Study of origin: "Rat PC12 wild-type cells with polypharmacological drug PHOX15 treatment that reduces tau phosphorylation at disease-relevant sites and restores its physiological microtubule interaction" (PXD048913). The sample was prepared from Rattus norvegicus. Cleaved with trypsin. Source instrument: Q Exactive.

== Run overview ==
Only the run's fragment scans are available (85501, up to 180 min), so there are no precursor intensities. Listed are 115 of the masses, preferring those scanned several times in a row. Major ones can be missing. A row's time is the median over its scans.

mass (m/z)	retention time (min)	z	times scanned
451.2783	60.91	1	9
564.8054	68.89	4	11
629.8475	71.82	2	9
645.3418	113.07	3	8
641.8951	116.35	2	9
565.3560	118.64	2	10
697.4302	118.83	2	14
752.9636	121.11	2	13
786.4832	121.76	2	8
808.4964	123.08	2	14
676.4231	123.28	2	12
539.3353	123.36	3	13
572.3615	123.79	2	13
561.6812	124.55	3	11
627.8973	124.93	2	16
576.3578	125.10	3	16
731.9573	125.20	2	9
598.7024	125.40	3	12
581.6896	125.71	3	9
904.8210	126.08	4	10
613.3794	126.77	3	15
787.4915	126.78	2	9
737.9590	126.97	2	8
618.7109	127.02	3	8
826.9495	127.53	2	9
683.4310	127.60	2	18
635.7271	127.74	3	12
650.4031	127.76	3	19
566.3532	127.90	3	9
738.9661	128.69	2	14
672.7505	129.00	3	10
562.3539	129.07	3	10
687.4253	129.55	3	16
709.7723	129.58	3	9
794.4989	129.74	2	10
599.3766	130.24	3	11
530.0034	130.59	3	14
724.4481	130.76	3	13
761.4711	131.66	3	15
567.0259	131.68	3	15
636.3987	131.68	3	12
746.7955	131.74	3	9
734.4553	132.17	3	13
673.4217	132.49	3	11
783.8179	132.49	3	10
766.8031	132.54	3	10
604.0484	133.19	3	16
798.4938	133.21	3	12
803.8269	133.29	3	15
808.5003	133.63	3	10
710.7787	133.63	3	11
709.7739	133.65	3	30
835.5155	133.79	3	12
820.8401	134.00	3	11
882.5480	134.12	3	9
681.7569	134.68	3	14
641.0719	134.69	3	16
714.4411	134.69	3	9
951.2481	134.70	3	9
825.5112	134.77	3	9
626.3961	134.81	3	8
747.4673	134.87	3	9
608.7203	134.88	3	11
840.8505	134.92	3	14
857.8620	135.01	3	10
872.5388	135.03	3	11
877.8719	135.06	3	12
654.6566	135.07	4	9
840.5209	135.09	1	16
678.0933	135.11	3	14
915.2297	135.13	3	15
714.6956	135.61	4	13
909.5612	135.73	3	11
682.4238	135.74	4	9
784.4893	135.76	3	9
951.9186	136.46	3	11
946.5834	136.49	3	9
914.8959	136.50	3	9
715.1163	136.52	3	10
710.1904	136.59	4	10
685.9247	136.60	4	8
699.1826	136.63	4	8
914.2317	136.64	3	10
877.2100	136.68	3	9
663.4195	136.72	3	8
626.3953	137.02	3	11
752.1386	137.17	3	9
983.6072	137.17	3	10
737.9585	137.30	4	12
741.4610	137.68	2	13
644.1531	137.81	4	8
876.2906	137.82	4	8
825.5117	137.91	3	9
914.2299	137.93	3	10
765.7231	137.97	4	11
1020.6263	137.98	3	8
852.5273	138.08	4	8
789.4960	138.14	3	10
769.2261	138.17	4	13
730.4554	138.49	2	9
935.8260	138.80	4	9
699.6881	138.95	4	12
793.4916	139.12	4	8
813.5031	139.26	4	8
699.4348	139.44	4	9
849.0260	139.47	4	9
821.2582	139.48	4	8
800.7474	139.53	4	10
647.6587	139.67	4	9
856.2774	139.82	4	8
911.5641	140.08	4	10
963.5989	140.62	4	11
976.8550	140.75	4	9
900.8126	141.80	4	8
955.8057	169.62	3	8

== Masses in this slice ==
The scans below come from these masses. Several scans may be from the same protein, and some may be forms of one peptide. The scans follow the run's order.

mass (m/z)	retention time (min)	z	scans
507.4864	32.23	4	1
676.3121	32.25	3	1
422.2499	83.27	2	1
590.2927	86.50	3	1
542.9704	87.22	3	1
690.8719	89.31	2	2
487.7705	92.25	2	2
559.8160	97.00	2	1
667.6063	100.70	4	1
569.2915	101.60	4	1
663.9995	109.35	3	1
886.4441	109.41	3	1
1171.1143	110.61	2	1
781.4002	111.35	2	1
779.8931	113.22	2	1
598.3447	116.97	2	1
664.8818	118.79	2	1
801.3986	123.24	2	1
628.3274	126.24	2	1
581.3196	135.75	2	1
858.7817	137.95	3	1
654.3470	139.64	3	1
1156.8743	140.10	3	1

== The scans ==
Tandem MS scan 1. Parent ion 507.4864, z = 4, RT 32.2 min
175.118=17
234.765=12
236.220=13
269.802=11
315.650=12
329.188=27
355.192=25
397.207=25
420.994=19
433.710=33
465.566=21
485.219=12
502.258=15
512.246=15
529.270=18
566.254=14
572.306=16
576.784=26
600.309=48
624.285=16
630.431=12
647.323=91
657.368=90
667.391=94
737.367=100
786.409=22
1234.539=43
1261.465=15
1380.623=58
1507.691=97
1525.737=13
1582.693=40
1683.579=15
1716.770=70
Proposed peptide: GPRPGRGDTEQNDSDNRR, 90%
Ion assignments: y1 = 175.118; y5-NH3^2+ = 315.650; b8^2+ = 397.207; b10^2+ = 512.246; b16^3+ = 566.254; y5 = 647.323; y10 = 1234.539; b13 = 1380.623; b15 = 1582.693; y15 = 1716.770
Probably co-isolated: RLSNEHEPEQRK/3 at m/z 508.26, with b5 = 600.309; y5 = 657.368; b6 = 737.367; y6 = 786.409

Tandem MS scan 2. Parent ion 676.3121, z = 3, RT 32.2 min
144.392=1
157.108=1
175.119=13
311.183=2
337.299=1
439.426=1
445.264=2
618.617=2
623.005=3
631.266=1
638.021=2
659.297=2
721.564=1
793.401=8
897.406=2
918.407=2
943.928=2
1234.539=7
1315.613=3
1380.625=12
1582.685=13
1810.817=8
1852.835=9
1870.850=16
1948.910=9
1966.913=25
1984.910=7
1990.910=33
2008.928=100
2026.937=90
The same neutral mass as scan 1, at another charge and at about the same time. Shared peaks include scan 1's b13, b15, y1 and y10.
Proposed peptide: GPRPGRGDTEQNDSDNRR, 90%
Ion assignments: y1-H2O = 157.108; y1 = 175.119; b3 = 311.183; y3 = 445.264; b8 = 793.401; b17-NH3^2+ = 918.407; y10 = 1234.539; b13 = 1380.625; b15 = 1582.685; b17 = 1852.835; p = 2026.937

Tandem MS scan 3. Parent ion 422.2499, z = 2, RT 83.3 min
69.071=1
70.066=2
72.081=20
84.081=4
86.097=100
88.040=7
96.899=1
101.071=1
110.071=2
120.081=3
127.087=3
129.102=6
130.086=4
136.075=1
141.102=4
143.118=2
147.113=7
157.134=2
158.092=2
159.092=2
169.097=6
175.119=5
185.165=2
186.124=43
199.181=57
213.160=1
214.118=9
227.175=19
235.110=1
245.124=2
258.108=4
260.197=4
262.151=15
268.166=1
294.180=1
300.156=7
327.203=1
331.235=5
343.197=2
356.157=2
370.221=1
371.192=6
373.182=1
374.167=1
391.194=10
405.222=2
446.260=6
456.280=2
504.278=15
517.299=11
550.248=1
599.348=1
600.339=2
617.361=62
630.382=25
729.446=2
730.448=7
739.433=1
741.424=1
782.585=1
Proposed peptide: NVLADALK, 99%
Ion assignments: Imm-V = 72.081; Imm-K-NH3 = 84.081; Imm-L/I = 86.097; Imm-D = 88.040; y1-H2O = 129.102; y1-NH3 = 130.086; y1 = 147.113; internal VL-CO = 185.165; a2 = 186.124; internal VL = 213.160; b2 = 214.118; internal ADA = 258.108; y2 = 260.197; internal LAD = 300.156; b3 = 327.203; y3 = 331.235; internal LADA = 371.192; y4 = 446.260; y5 = 517.299; y6 = 630.382; y7 = 729.446

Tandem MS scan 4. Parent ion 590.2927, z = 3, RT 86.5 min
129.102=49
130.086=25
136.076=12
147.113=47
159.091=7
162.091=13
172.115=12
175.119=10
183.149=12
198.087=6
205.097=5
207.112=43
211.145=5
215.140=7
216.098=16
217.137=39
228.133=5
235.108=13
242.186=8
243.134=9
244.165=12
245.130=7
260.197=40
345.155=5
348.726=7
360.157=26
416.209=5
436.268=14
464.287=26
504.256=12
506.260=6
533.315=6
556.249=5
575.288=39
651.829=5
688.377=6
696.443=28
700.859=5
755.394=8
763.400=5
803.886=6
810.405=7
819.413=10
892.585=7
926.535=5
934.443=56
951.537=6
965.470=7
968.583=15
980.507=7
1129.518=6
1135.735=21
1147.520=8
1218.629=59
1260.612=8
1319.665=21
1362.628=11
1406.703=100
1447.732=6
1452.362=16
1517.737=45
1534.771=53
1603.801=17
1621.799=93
Proposed peptide: FSQSTPRPTGMDGFLK, 99%
Ion assignments: y1-H2O = 129.102; y1-NH3 = 130.086; y1 = 147.113; internal SQ-H2O = 198.087; internal GF = 205.097; a2 = 207.112; internal SQ = 216.098; b2 = 235.108; y2-H2O = 242.186; y2 = 260.197; b3-H2O = 345.155; y4 = 464.287; y12-NH3^2+ = 651.829; y9 = 965.470; y11 = 1218.629; y13 = 1406.703; y14-NH3 = 1517.737; y14 = 1534.771; y15-H2O = 1603.801; y15 = 1621.799

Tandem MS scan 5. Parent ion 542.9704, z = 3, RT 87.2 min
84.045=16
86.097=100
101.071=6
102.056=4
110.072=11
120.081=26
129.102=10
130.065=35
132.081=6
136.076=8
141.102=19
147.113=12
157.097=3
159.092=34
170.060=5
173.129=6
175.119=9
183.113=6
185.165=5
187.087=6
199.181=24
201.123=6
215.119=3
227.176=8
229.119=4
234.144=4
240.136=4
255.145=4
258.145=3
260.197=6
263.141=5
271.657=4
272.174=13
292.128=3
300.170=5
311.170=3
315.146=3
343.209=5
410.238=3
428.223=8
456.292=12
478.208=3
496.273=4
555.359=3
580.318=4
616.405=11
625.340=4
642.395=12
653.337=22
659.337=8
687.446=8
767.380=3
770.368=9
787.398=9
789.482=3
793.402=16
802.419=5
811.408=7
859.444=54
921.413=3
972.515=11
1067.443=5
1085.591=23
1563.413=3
Proposed peptide: VRDGPQWTAGVTVLK, 99%
Ion assignments: Imm-Q-NH3 = 84.045; Imm-L/I = 86.097; Imm-Q = 101.071; b2-NH3^2+ = 120.081; y1-H2O = 129.102; y1 = 147.113; Imm-W = 159.092; internal GVT-H2O = 240.136; internal GVT = 258.145; y2 = 260.197; b5^2+ = 263.141; a3 = 343.209; b4 = 428.223; y6 = 616.405; a6 = 625.340; b6 = 653.337; y7 = 687.446; y10-NH3 = 1085.591
Probably co-isolated: LLGC[+57.0215]SVLAPR/2 at m/z 543.31, with y1 = 175.119; b2 = 227.176; y2 = 272.174; y4 = 456.292; y5 = 555.359; y6 = 642.395; y7 = 802.419; y8 = 859.444

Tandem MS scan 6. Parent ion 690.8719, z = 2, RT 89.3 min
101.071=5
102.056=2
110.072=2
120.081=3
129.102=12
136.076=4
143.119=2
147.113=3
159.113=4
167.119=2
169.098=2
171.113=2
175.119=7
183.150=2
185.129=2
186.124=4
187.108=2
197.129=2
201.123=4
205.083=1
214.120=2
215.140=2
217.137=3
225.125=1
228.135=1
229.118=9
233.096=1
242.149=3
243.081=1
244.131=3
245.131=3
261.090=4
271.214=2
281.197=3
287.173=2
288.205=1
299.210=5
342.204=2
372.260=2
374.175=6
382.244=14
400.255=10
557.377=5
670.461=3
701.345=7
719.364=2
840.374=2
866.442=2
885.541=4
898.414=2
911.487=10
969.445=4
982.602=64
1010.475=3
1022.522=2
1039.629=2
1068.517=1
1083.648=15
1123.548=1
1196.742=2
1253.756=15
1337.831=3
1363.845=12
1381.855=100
Proposed peptide: VEIQPLPDVENK, 90%
Ion assignments: Imm-Q = 101.071; Imm-E = 102.056; y1-H2O = 129.102; y1 = 147.113; a2 = 201.123; b2 = 229.118; y2-NH3 = 244.131; b3 = 342.204; y6 = 701.345; y8 = 911.487; y9-NH3 = 1022.522

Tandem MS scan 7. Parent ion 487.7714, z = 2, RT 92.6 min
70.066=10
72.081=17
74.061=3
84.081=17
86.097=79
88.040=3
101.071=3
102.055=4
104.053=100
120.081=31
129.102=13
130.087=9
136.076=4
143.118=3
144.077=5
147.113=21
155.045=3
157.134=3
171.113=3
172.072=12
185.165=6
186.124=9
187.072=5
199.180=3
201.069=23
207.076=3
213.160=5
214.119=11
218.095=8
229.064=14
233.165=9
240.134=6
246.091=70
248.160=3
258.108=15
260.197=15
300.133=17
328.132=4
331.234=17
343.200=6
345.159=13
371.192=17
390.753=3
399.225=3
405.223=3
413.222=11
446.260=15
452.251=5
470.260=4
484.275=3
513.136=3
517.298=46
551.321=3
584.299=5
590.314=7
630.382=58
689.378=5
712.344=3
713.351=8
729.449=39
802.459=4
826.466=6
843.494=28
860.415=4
Compared with scan 3, the neutral mass is about 131.04 Da heavier. The peaks in common include that scan's y1, y2, y3, y4, y5, y6 and y7. Shifted by that mass: that scan's b2 to 345.159 (b3 here).
Proposed peptide: MNVLADALK, 99%
Ion assignments: Imm-V = 72.081; Imm-K-NH3 = 84.081; Imm-L/I = 86.097; Imm-D = 88.040; Imm-M = 104.053; y1-H2O = 129.102; y1-NH3 = 130.087; y1 = 147.113; internal VL-CO = 185.165; internal NV-CO = 186.124; internal AD = 187.072; internal VL = 213.160; internal NV = 214.119; a2 = 218.095; b2-NH3 = 229.064; b2 = 246.091; internal ADA = 258.108; y2 = 260.197; b3-NH3 = 328.132; y3 = 331.234; b3 = 345.159; internal LADA = 371.192; internal VLAD = 399.225; y4 = 446.260; y5 = 517.298; y6 = 630.382; y7 = 729.449; y8-NH3 = 826.466; y8 = 843.494

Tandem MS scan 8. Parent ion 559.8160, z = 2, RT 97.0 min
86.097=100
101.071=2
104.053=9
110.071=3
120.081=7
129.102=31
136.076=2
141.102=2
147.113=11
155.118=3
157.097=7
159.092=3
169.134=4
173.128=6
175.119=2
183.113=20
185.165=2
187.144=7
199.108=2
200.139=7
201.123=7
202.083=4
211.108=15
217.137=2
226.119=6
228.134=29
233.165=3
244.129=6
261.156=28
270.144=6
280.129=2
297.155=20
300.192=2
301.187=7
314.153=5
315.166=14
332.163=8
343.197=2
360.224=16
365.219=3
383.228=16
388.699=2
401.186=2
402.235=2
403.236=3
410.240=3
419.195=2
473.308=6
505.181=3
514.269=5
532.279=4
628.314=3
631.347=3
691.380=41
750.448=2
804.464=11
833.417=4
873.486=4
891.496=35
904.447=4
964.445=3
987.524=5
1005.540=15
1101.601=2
Proposed peptide: LNSLMSLVNK, 99%
Ion assignments: Imm-L/I = 86.097; Imm-M = 104.053; y1-H2O = 129.102; y1 = 147.113; internal SL-CO = 173.128; internal SL-H2O = 183.113; a2 = 200.139; internal SL = 201.123; internal NS = 202.083; b2-NH3 = 211.108; b2 = 228.134; y2-NH3 = 244.129; y2 = 261.156; b3-H2O = 297.155; internal SLV = 300.192; internal SLM-H2O = 314.153; b3 = 315.166; internal SLM = 332.163; y3-NH3 = 343.197; y3 = 360.224; b4-H2O = 410.240; internal SLMS = 419.195; y4 = 473.308; b6-H2O = 628.314; y6 = 691.380; y7 = 804.464; y8-H2O = 873.486; y8 = 891.496; y9-H2O = 987.524; y9 = 1005.540

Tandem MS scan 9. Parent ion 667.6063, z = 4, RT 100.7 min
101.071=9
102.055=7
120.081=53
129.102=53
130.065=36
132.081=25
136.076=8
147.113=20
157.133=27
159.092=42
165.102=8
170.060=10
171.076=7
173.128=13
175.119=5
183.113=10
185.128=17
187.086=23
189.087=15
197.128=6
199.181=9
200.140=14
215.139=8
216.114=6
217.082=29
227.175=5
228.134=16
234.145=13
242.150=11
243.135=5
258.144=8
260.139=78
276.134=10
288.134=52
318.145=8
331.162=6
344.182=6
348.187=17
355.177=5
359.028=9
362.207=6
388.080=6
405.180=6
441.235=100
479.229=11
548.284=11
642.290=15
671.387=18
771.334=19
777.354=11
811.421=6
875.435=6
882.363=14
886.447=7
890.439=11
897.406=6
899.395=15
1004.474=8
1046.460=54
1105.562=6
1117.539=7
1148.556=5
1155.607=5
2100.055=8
Proposed peptide: LAGVINFQRPKDPNNLLNDWSQK, 90%
Ion assignments: Imm-Q = 101.071; Imm-F = 120.081; y1-H2O = 129.102; y1 = 147.113; a2 = 157.133; Imm-W = 159.092; b2 = 185.128; internal AGV = 228.134; b3 = 242.150; y2-NH3 = 258.144; y3 = 362.207; y4 = 548.284; y6 = 777.354; y7 = 890.439; y17 = 2100.055
Probably co-isolated: TWFQEYMNSK/2 at m/z 667.30, with y2 = 234.145; b2 = 288.134; y3 = 348.187; y4 = 479.229; y5 = 642.290; y6 = 771.334; y7 = 899.395; y8 = 1046.460

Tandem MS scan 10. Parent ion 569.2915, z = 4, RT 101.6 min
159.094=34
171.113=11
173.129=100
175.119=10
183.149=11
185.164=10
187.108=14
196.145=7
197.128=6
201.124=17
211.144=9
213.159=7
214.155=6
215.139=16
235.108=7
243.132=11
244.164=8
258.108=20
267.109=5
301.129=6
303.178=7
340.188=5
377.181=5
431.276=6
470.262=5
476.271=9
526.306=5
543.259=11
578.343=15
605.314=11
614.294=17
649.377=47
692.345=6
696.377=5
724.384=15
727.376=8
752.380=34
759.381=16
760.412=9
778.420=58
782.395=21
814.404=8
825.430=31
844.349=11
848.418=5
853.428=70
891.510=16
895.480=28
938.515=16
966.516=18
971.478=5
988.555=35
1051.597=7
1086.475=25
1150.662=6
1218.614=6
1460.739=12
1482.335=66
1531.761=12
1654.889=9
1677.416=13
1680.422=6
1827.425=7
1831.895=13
Proposed peptide: TVLEHYALEDDPLEAFKQR, 99%
Ion assignments: a2 = 173.129; y1 = 175.119; b2 = 201.124; y2 = 303.178; internal PLE = 340.188; y3 = 431.276; internal LEHY = 543.259; y4 = 578.343; y5 = 649.377; y6-H2O = 760.412; y6 = 778.420; b7 = 814.404; y7 = 891.510; y8 = 988.555; y10 = 1218.614; y12 = 1460.739; y13 = 1531.761; y15 = 1831.895
Probably co-isolated: GLITFESLEK/2 at m/z 568.81, with b2 = 171.113; y4 = 476.271; y5 = 605.314; y6 = 752.380; y7 = 853.428; y8 = 966.516

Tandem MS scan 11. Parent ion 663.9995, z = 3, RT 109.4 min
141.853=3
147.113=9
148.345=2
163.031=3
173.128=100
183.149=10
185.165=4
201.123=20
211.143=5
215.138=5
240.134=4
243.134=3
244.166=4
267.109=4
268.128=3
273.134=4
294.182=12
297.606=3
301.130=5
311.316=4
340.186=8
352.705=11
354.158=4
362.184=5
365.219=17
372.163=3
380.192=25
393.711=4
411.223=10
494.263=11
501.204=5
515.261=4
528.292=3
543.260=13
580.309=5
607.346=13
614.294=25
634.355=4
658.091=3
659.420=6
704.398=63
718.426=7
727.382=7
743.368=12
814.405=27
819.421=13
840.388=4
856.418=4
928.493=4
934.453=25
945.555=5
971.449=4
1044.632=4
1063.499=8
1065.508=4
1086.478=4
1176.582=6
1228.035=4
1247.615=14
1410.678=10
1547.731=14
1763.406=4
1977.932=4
Relative to scan 10, the neutral mass is about 284.16 Da lighter. The peaks in common include scan 10's b2 and b7. Shifted by that mass: that scan's y3 to 147.113 (y1 here), y4 to 294.182 (y2 here), y5 to 365.219 (y3 here), y6 to 494.263 (y4 here), y7 to 607.346 (y5 here).
Proposed peptide: TVLEHYALEDDPLEAFK, 99%
Ion assignments: y1 = 147.113; a2 = 173.128; internal PL-CO = 183.149; b2 = 201.123; internal PL = 211.143; internal LE-CO = 215.138; internal LE = 243.134; internal EH = 267.109; internal HY-CO = 273.134; y2 = 294.182; internal HY = 301.130; internal PLE = 340.186; y6^2+ = 352.705; internal LEH-H2O = 362.184; y3 = 365.219; internal LEH = 380.192; internal PLEA = 411.223; y4 = 494.263; internal LEHY = 543.260; b5 = 580.309; y5 = 607.346; y6 = 704.398; b6 = 743.368; b7 = 814.405; y7 = 819.421; y8 = 934.453; y9 = 1063.499; y10 = 1176.582; y11 = 1247.615; y12 = 1410.678; y13 = 1547.731

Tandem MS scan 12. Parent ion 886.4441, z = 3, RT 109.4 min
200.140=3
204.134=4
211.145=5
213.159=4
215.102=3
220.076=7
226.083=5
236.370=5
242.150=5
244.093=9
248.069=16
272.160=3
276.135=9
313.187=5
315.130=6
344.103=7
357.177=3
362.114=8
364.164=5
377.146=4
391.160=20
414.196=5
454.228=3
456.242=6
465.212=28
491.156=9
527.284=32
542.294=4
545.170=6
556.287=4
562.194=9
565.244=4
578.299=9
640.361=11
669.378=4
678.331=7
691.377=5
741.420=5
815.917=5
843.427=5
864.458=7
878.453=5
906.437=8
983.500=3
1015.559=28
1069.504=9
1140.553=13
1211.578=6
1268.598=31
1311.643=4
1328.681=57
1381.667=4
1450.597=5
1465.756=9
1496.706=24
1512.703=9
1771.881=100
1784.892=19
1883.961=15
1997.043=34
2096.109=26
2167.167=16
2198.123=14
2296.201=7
Proposed peptide: C[+57.0215]SNEAVLVATFHPTDPNLLITC[+57.0215]GK, 99%
Ion assignments: y2 = 204.134; internal VL = 213.159; a2 = 220.076; internal NE-H2O = 226.083; internal NE = 244.093; b2 = 248.069; internal VAT = 272.160; internal NEA = 315.130; b3-H2O = 344.103; b3 = 362.114; y3 = 364.164; internal NEAV = 414.196; y4 = 465.212; b4 = 491.156; b5-NH3 = 545.170; b5 = 562.194; y5 = 578.299; y6 = 691.377; y9 = 1015.559; y12-NH3 = 1311.643; y12 = 1328.681; y13 = 1465.756; y16 = 1784.892; y17 = 1883.961; y18 = 1997.043; y19 = 2096.109; y20 = 2167.167; y21 = 2296.201
Probably co-isolated: FQDLGAAYEVLSDSEK/2 at m/z 886.42, with b2 = 276.135; b3 = 391.160; y5 = 565.244; y6 = 678.331; y8 = 906.437; y9 = 1069.504; y11 = 1211.578; y12 = 1268.598; y14 = 1496.706

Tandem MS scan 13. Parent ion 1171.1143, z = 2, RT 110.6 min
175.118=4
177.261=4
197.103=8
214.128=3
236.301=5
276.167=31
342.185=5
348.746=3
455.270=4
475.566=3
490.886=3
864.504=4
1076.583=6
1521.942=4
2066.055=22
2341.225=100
Proposed peptide: GRPVPMLIPDELAPTYSLDTR, 90%
Ion assignments: y1 = 175.118; b2-NH3 = 197.103; b2 = 214.128; y2 = 276.167; internal PML = 342.185; b8 = 864.504; b10 = 1076.583; b19 = 2066.055

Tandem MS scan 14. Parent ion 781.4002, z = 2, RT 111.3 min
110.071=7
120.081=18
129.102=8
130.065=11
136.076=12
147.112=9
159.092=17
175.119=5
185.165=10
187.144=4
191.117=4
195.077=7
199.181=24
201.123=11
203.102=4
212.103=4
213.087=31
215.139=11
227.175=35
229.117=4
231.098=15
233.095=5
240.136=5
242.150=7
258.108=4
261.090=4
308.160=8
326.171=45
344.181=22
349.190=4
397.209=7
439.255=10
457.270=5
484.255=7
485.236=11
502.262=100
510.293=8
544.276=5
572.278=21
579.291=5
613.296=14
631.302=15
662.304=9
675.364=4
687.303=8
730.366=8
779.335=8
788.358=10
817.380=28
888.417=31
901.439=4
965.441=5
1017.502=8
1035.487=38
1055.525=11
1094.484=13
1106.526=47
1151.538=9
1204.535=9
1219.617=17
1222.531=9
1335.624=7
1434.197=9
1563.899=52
Proposed peptide: LLIQESVWDEAMK, 99%
Ion assignments: y1-H2O = 129.102; y1 = 147.112; Imm-W = 159.092; a2 = 199.181; b2 = 227.175; y3 = 349.190; y6 = 779.335; y8 = 965.441; y9 = 1094.484; y10-H2O = 1204.535; y10 = 1222.531; y11 = 1335.624
Probably co-isolated: ETIIAFAWEPNGSK/2 at m/z 781.90, with b2 = 231.098; b3 = 344.181; y5 = 502.262; y6 = 631.302; y7 = 817.380; y8 = 888.417; y9 = 1035.487; y10 = 1106.526; y11 = 1219.617

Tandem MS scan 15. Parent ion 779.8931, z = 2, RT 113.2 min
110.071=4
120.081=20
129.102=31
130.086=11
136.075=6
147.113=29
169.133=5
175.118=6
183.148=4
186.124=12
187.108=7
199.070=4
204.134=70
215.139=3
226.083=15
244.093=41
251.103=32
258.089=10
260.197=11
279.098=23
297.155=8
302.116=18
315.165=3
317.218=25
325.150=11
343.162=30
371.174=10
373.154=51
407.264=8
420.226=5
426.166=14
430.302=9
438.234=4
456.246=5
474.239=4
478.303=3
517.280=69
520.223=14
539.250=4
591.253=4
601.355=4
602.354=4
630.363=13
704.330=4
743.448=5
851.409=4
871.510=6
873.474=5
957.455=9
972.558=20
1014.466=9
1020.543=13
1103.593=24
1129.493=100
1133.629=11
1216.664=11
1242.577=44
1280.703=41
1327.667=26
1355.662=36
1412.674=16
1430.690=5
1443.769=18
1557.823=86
Proposed peptide: DYFLFRDGDILGK, 90%
Ion assignments: Imm-F = 120.081; y1-H2O = 129.102; y1-NH3 = 130.086; Imm-Y = 136.075; y1 = 147.113; y2-H2O = 186.124; y2-NH3 = 187.108; y2 = 204.134; a2 = 251.103; b2 = 279.098; y3 = 317.218; b3 = 426.166; y4 = 430.302; b4 = 539.250; y6 = 602.354; y8 = 873.474; b8 = 1014.466; y9 = 1020.543; b9 = 1129.493; y10 = 1133.629; b10 = 1242.577; y11 = 1280.703; a11 = 1327.667; b11 = 1355.662; b12 = 1412.674; y12 = 1443.769
Probably co-isolated: ENVIMTQILPC[+57.0215]IK/2 at m/z 779.92, with b2 = 244.093; y2 = 260.197; b3 = 343.162; y3 = 420.226; b4 = 456.246; y4 = 517.280; y5 = 630.363; y6 = 743.448; y7 = 871.510; y8 = 972.558; y9 = 1103.593

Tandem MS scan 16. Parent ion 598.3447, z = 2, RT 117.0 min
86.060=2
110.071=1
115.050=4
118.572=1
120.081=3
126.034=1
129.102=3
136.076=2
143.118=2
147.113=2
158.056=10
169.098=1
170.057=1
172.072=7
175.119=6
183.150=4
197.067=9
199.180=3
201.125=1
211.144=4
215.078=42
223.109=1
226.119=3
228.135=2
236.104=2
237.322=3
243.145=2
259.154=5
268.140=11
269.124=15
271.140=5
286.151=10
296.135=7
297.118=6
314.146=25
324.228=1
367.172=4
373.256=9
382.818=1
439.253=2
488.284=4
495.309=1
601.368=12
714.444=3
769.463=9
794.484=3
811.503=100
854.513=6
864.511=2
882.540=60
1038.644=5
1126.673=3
Proposed peptide: [+43.0058]-NGVAPIIDVVR, 75%; alternatively another sequence or form, 25%
Ion assignments: b1 = 158.056; internal AP = 169.098; y1 = 175.119; internal PI-CO = 183.150; b2-H2O = 197.067; internal PI = 211.144; b2 = 215.078; internal GVA = 228.135; a3 = 286.151; b3-H2O = 296.135; b3-NH3 = 297.118; b3 = 314.146; internal PII = 324.228; b4-H2O = 367.172; y3 = 373.256; internal PIID = 439.253; y4 = 488.284; y5 = 601.368; y6 = 714.444; y7-NH3 = 794.484; y7 = 811.503; y8 = 882.540

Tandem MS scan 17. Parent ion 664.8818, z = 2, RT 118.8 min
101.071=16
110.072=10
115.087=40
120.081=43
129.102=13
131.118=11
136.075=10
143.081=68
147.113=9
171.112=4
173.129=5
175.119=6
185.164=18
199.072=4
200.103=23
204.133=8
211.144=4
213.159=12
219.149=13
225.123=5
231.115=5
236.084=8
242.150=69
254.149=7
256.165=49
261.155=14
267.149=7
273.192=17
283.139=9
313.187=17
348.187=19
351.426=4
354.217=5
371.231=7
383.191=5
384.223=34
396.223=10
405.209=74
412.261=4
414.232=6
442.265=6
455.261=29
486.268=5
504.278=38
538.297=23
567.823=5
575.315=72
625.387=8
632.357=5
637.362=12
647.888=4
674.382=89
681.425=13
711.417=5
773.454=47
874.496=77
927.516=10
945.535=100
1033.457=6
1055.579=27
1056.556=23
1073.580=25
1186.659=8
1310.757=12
Proposed peptide: [+43.0058]-VLQATVVAVGSGGK, 85%; alternatively another sequence or form, 15%
Ion assignments: Imm-Q = 101.071; a1 = 115.087; y1-H2O = 129.102; b1 = 143.081; y1 = 147.113; internal VA = 171.112; internal QA = 200.103; y2 = 204.133; internal LQ = 242.150; b2 = 256.165; y3 = 261.155; internal LQA = 313.187; y4 = 348.187; internal ATVV = 371.231; b3 = 384.223; y5 = 405.209; internal LQAT = 414.232; b4 = 455.261; y6-H2O = 486.268; y6 = 504.278; b5-H2O = 538.297; y7 = 575.315; b6-H2O = 637.362; y8 = 674.382; y9 = 773.454; y10 = 874.496; y11-H2O = 927.516; y11 = 945.535; y12-H2O = 1055.579; y12-NH3 = 1056.556

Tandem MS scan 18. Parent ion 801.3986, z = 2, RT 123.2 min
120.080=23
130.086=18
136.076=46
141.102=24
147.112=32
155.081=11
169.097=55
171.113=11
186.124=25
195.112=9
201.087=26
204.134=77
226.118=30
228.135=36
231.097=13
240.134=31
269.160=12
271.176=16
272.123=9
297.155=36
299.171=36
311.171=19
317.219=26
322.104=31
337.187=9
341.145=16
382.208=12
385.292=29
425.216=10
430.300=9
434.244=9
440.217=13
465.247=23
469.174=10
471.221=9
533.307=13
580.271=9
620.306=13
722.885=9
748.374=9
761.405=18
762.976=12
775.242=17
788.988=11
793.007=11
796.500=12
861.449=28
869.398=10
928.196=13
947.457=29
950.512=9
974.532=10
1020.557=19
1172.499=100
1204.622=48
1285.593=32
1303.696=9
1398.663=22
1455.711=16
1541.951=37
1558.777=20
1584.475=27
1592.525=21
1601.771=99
Against scan 15, this peptide measures about 43.01 Da heavier. Recurring here: scan 15's y1, y2, y3, y4 and y9. Moved by the same mass: scan 15's b2 to 322.104, b3 to 469.174, b9 to 1172.499, b10 to 1285.593, b11 to 1398.663.
Proposed peptide: [+43.0058]-DYFLFRDGDILGK, 60%; alternatively another sequence or form, 40%
Ion assignments: Imm-F = 120.080; y1-NH3 = 130.086; Imm-Y = 136.076; y1 = 147.112; y2-H2O = 186.124; y2 = 204.134; y3 = 317.219; b2 = 322.104; y4 = 430.300; b3 = 469.174; y9 = 1020.557; b9 = 1172.499; b10 = 1285.593; b11 = 1398.663; b12 = 1455.711

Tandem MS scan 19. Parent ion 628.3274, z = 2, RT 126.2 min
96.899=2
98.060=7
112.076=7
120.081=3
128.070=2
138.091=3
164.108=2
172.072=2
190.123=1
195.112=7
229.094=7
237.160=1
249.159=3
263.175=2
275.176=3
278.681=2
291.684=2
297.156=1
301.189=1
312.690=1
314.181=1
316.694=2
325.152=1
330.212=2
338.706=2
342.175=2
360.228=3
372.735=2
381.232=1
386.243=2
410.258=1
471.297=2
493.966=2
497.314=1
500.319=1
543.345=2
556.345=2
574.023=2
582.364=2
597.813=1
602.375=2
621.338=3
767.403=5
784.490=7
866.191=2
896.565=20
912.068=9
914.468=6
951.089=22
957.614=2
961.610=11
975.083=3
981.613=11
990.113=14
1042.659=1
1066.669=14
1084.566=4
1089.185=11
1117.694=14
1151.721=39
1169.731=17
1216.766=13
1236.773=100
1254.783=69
Proposed peptide: unassigned

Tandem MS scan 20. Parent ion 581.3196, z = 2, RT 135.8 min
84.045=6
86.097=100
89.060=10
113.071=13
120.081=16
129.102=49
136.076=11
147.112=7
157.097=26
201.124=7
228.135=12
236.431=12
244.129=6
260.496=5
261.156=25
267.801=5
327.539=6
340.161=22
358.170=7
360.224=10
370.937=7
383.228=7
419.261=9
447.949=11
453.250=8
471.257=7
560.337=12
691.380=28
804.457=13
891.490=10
Compared with scan 8, this peptide measures about 43.01 Da heavier. Recurring here: scan 8's y1, y2, y3, y6, y7 and y8. Moved by the same mass: scan 8's b3 to 358.170.
Proposed peptide: [+43.0058]-LNSLMSLVNK, 90%
Ion assignments: Imm-L/I = 86.097; a1 = 129.102; y1 = 147.112; b1 = 157.097; internal SL = 201.124; y2-NH3 = 244.129; y2 = 261.156; b3-H2O = 340.161; b3 = 358.170; y3 = 360.224; b4-H2O = 453.250; b4 = 471.257; y5 = 560.337; y6 = 691.380; y7 = 804.457; y8 = 891.490

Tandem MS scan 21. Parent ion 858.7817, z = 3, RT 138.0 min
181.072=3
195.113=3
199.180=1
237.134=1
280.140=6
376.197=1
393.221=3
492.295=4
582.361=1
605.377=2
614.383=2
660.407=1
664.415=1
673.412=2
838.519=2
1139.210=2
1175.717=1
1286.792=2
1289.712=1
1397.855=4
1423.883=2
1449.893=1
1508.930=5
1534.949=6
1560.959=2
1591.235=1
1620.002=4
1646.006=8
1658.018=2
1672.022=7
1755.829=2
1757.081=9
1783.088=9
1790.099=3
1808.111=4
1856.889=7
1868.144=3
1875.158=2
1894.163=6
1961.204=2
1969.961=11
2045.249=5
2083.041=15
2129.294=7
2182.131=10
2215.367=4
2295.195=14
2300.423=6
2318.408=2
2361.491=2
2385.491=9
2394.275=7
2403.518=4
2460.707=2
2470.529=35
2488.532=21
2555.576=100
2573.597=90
Proposed peptide: [+43.0058]-HVLVILTDMSSYAEALREVSAAR, 35%; alternatively another sequence or form, 65%
Ion assignments: b1 = 181.072; b2 = 280.140; b3 = 393.221; b4 = 492.295; b5 = 605.377; y16 = 1755.829; y17 = 1856.889; y18 = 1969.961; y19 = 2083.041; y20 = 2182.131; y21 = 2295.195; y22 = 2394.275

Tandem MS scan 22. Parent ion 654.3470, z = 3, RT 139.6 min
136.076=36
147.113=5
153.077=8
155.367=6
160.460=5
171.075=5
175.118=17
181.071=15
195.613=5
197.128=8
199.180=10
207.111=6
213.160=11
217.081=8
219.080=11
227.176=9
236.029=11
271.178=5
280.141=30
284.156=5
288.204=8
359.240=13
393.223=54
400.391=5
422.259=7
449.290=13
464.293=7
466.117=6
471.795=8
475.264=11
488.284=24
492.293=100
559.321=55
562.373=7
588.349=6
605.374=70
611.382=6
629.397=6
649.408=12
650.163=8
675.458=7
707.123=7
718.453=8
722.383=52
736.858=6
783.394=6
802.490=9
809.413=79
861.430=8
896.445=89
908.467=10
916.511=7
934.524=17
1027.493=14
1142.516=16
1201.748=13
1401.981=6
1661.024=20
Proposed peptide: [+43.0058]-HVLVILTDMSSYAEALR, 90%
Ion assignments: Imm-Y = 136.076; a1 = 153.077; y1 = 175.118; b1 = 181.071; internal IL-CO = 199.180; internal VL = 213.160; internal TD = 217.081; internal MS = 219.080; internal IL = 227.176; y2-NH3 = 271.178; b2 = 280.141; y2 = 288.204; y3 = 359.240; b3 = 393.223; y4 = 488.284; b4 = 492.293; y5 = 559.321; b5 = 605.374; b6 = 718.453; y6 = 722.383; y7 = 809.413; y8 = 896.445; b8-H2O = 916.511; b8 = 934.524; y9 = 1027.493; y10 = 1142.516

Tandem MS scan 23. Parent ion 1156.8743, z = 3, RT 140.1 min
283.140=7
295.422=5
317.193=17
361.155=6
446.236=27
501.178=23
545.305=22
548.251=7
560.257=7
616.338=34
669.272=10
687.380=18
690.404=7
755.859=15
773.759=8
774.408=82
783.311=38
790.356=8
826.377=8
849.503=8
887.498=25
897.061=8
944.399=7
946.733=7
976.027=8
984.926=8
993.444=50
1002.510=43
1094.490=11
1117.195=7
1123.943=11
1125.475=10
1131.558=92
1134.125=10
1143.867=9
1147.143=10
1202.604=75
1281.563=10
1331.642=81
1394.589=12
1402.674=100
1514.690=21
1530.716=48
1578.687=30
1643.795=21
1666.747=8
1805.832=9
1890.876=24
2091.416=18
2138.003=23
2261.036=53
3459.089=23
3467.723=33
Proposed peptide: NPAPC[+57.0215]QDPITGENLASC[+57.0215]LQAEAEDISAAVEAAR, 99%
Ion assignments: b3 = 283.140; y3 = 317.193; internal SC[+57.0215]L = 361.155; y4 = 446.236; internal PC[+57.0215]QD = 501.178; y5 = 545.305; y6 = 616.338; y7 = 687.380; y8 = 774.408; b7 = 783.311; y9 = 887.498; b9 = 993.444; y10 = 1002.510; b10 = 1094.490; y11 = 1131.558; y12 = 1202.604; y13 = 1331.642; b13 = 1394.589; y14 = 1402.674; y15 = 1530.716; y16 = 1643.795; y18 = 1890.876; b20 = 2138.003

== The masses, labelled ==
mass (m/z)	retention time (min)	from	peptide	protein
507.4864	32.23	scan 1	GPRPGRGDTEQNDSDNRR	G3bp2
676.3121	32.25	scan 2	GPRPGRGDTEQNDSDNRR	G3bp2
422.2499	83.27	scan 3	NVLADALK	Rps15a
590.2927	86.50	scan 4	FSQSTPRPTGMDGFLK	Map7d2
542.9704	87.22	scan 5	VRDGPQWTAGVTVLK	Igf2r
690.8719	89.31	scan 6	VEIQPLPDVENK	Map7d2
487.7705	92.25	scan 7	MNVLADALK	Rps15a
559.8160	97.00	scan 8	LNSLMSLVNK	Psmd12
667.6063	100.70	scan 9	LAGVINFQRPKDPNNLLNDWSQK	Psmd12
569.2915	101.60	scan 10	TVLEHYALEDDPLEAFKQR	Timm50
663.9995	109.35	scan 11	TVLEHYALEDDPLEAFK	Timm50
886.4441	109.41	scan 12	C[+57.0215]SNEAVLVATFHPTDPNLLITC[+57.0215]GK	Eml2
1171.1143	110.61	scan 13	GRPVPMLIPDELAPTYSLDTR	Eml2
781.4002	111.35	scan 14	LLIQESVWDEAMK	Aldh16a1
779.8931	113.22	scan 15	DYFLFRDGDILGK	Hspe1
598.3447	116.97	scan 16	[+43.0058]-NGVAPIIDVVR (uncertain)	Rpl27a, if the peptide is right
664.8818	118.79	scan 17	[+43.0058]-VLQATVVAVGSGGK	Hspe1
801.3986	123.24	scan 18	[+43.0058]-DYFLFRDGDILGK (uncertain)	Hspe1, if the peptide is right
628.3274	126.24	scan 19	unassigned	-
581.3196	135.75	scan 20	[+43.0058]-LNSLMSLVNK	Psmd12
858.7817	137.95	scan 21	[+43.0058]-HVLVILTDMSSYAEALREVSAAR (only a guess)	Atp6v1b2, if the peptide is right
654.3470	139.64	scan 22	[+43.0058]-HVLVILTDMSSYAEALR	Atp6v1b2
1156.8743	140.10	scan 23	NPAPC[+57.0215]QDPITGENLASC[+57.0215]LQAEAEDISAAVEAAR	Aldh16a1

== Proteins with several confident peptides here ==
- Scans 3 and 7: 2 peptides of Small ribosomal subunit protein uS8 (Rps15a, P62246). These scans cover residues 4-12 of its 130 residues.
- Scans 4 and 6: 2 peptides of MAP7 domain-containing protein 2 (Map7d2, D4A4L4). These scans cover residues 39-54 and 598-609 of its 763 residues.
- Scans 8, 9 and 20: 2 peptides of 26S proteasome non-ATPase regulatory subunit 12 (Psmd12, Q5XIC6). These scans cover residues 409-441 of its 456 residues.
- Scans 10 and 11: 2 peptides of Mitochondrial import inner membrane translocase subunit TIM50 (Timm50, D3ZJX5). These scans cover residues 297-315 of its 354 residues.
- Scans 12 and 13: 2 peptides of Echinoderm microtubule-associated protein-like 2 (Eml2, Q6P6T4). These scans cover residues 27-47 and 203-226 of its 649 residues.
- Scans 14 and 23: 2 peptides of Aldehyde dehydrogenase family 16 member A1 (Aldh16a1, Q3T1L0). These scans cover residues 55-87 and 309-321 of its 802 residues.
- Scans 15 and 17: 2 peptides of 10 kDa heat shock protein, mitochondrial (Hspe1, P26772). These scans cover residues 41-54 and 87-99 of its 102 residues. Scan 18 may belong here too.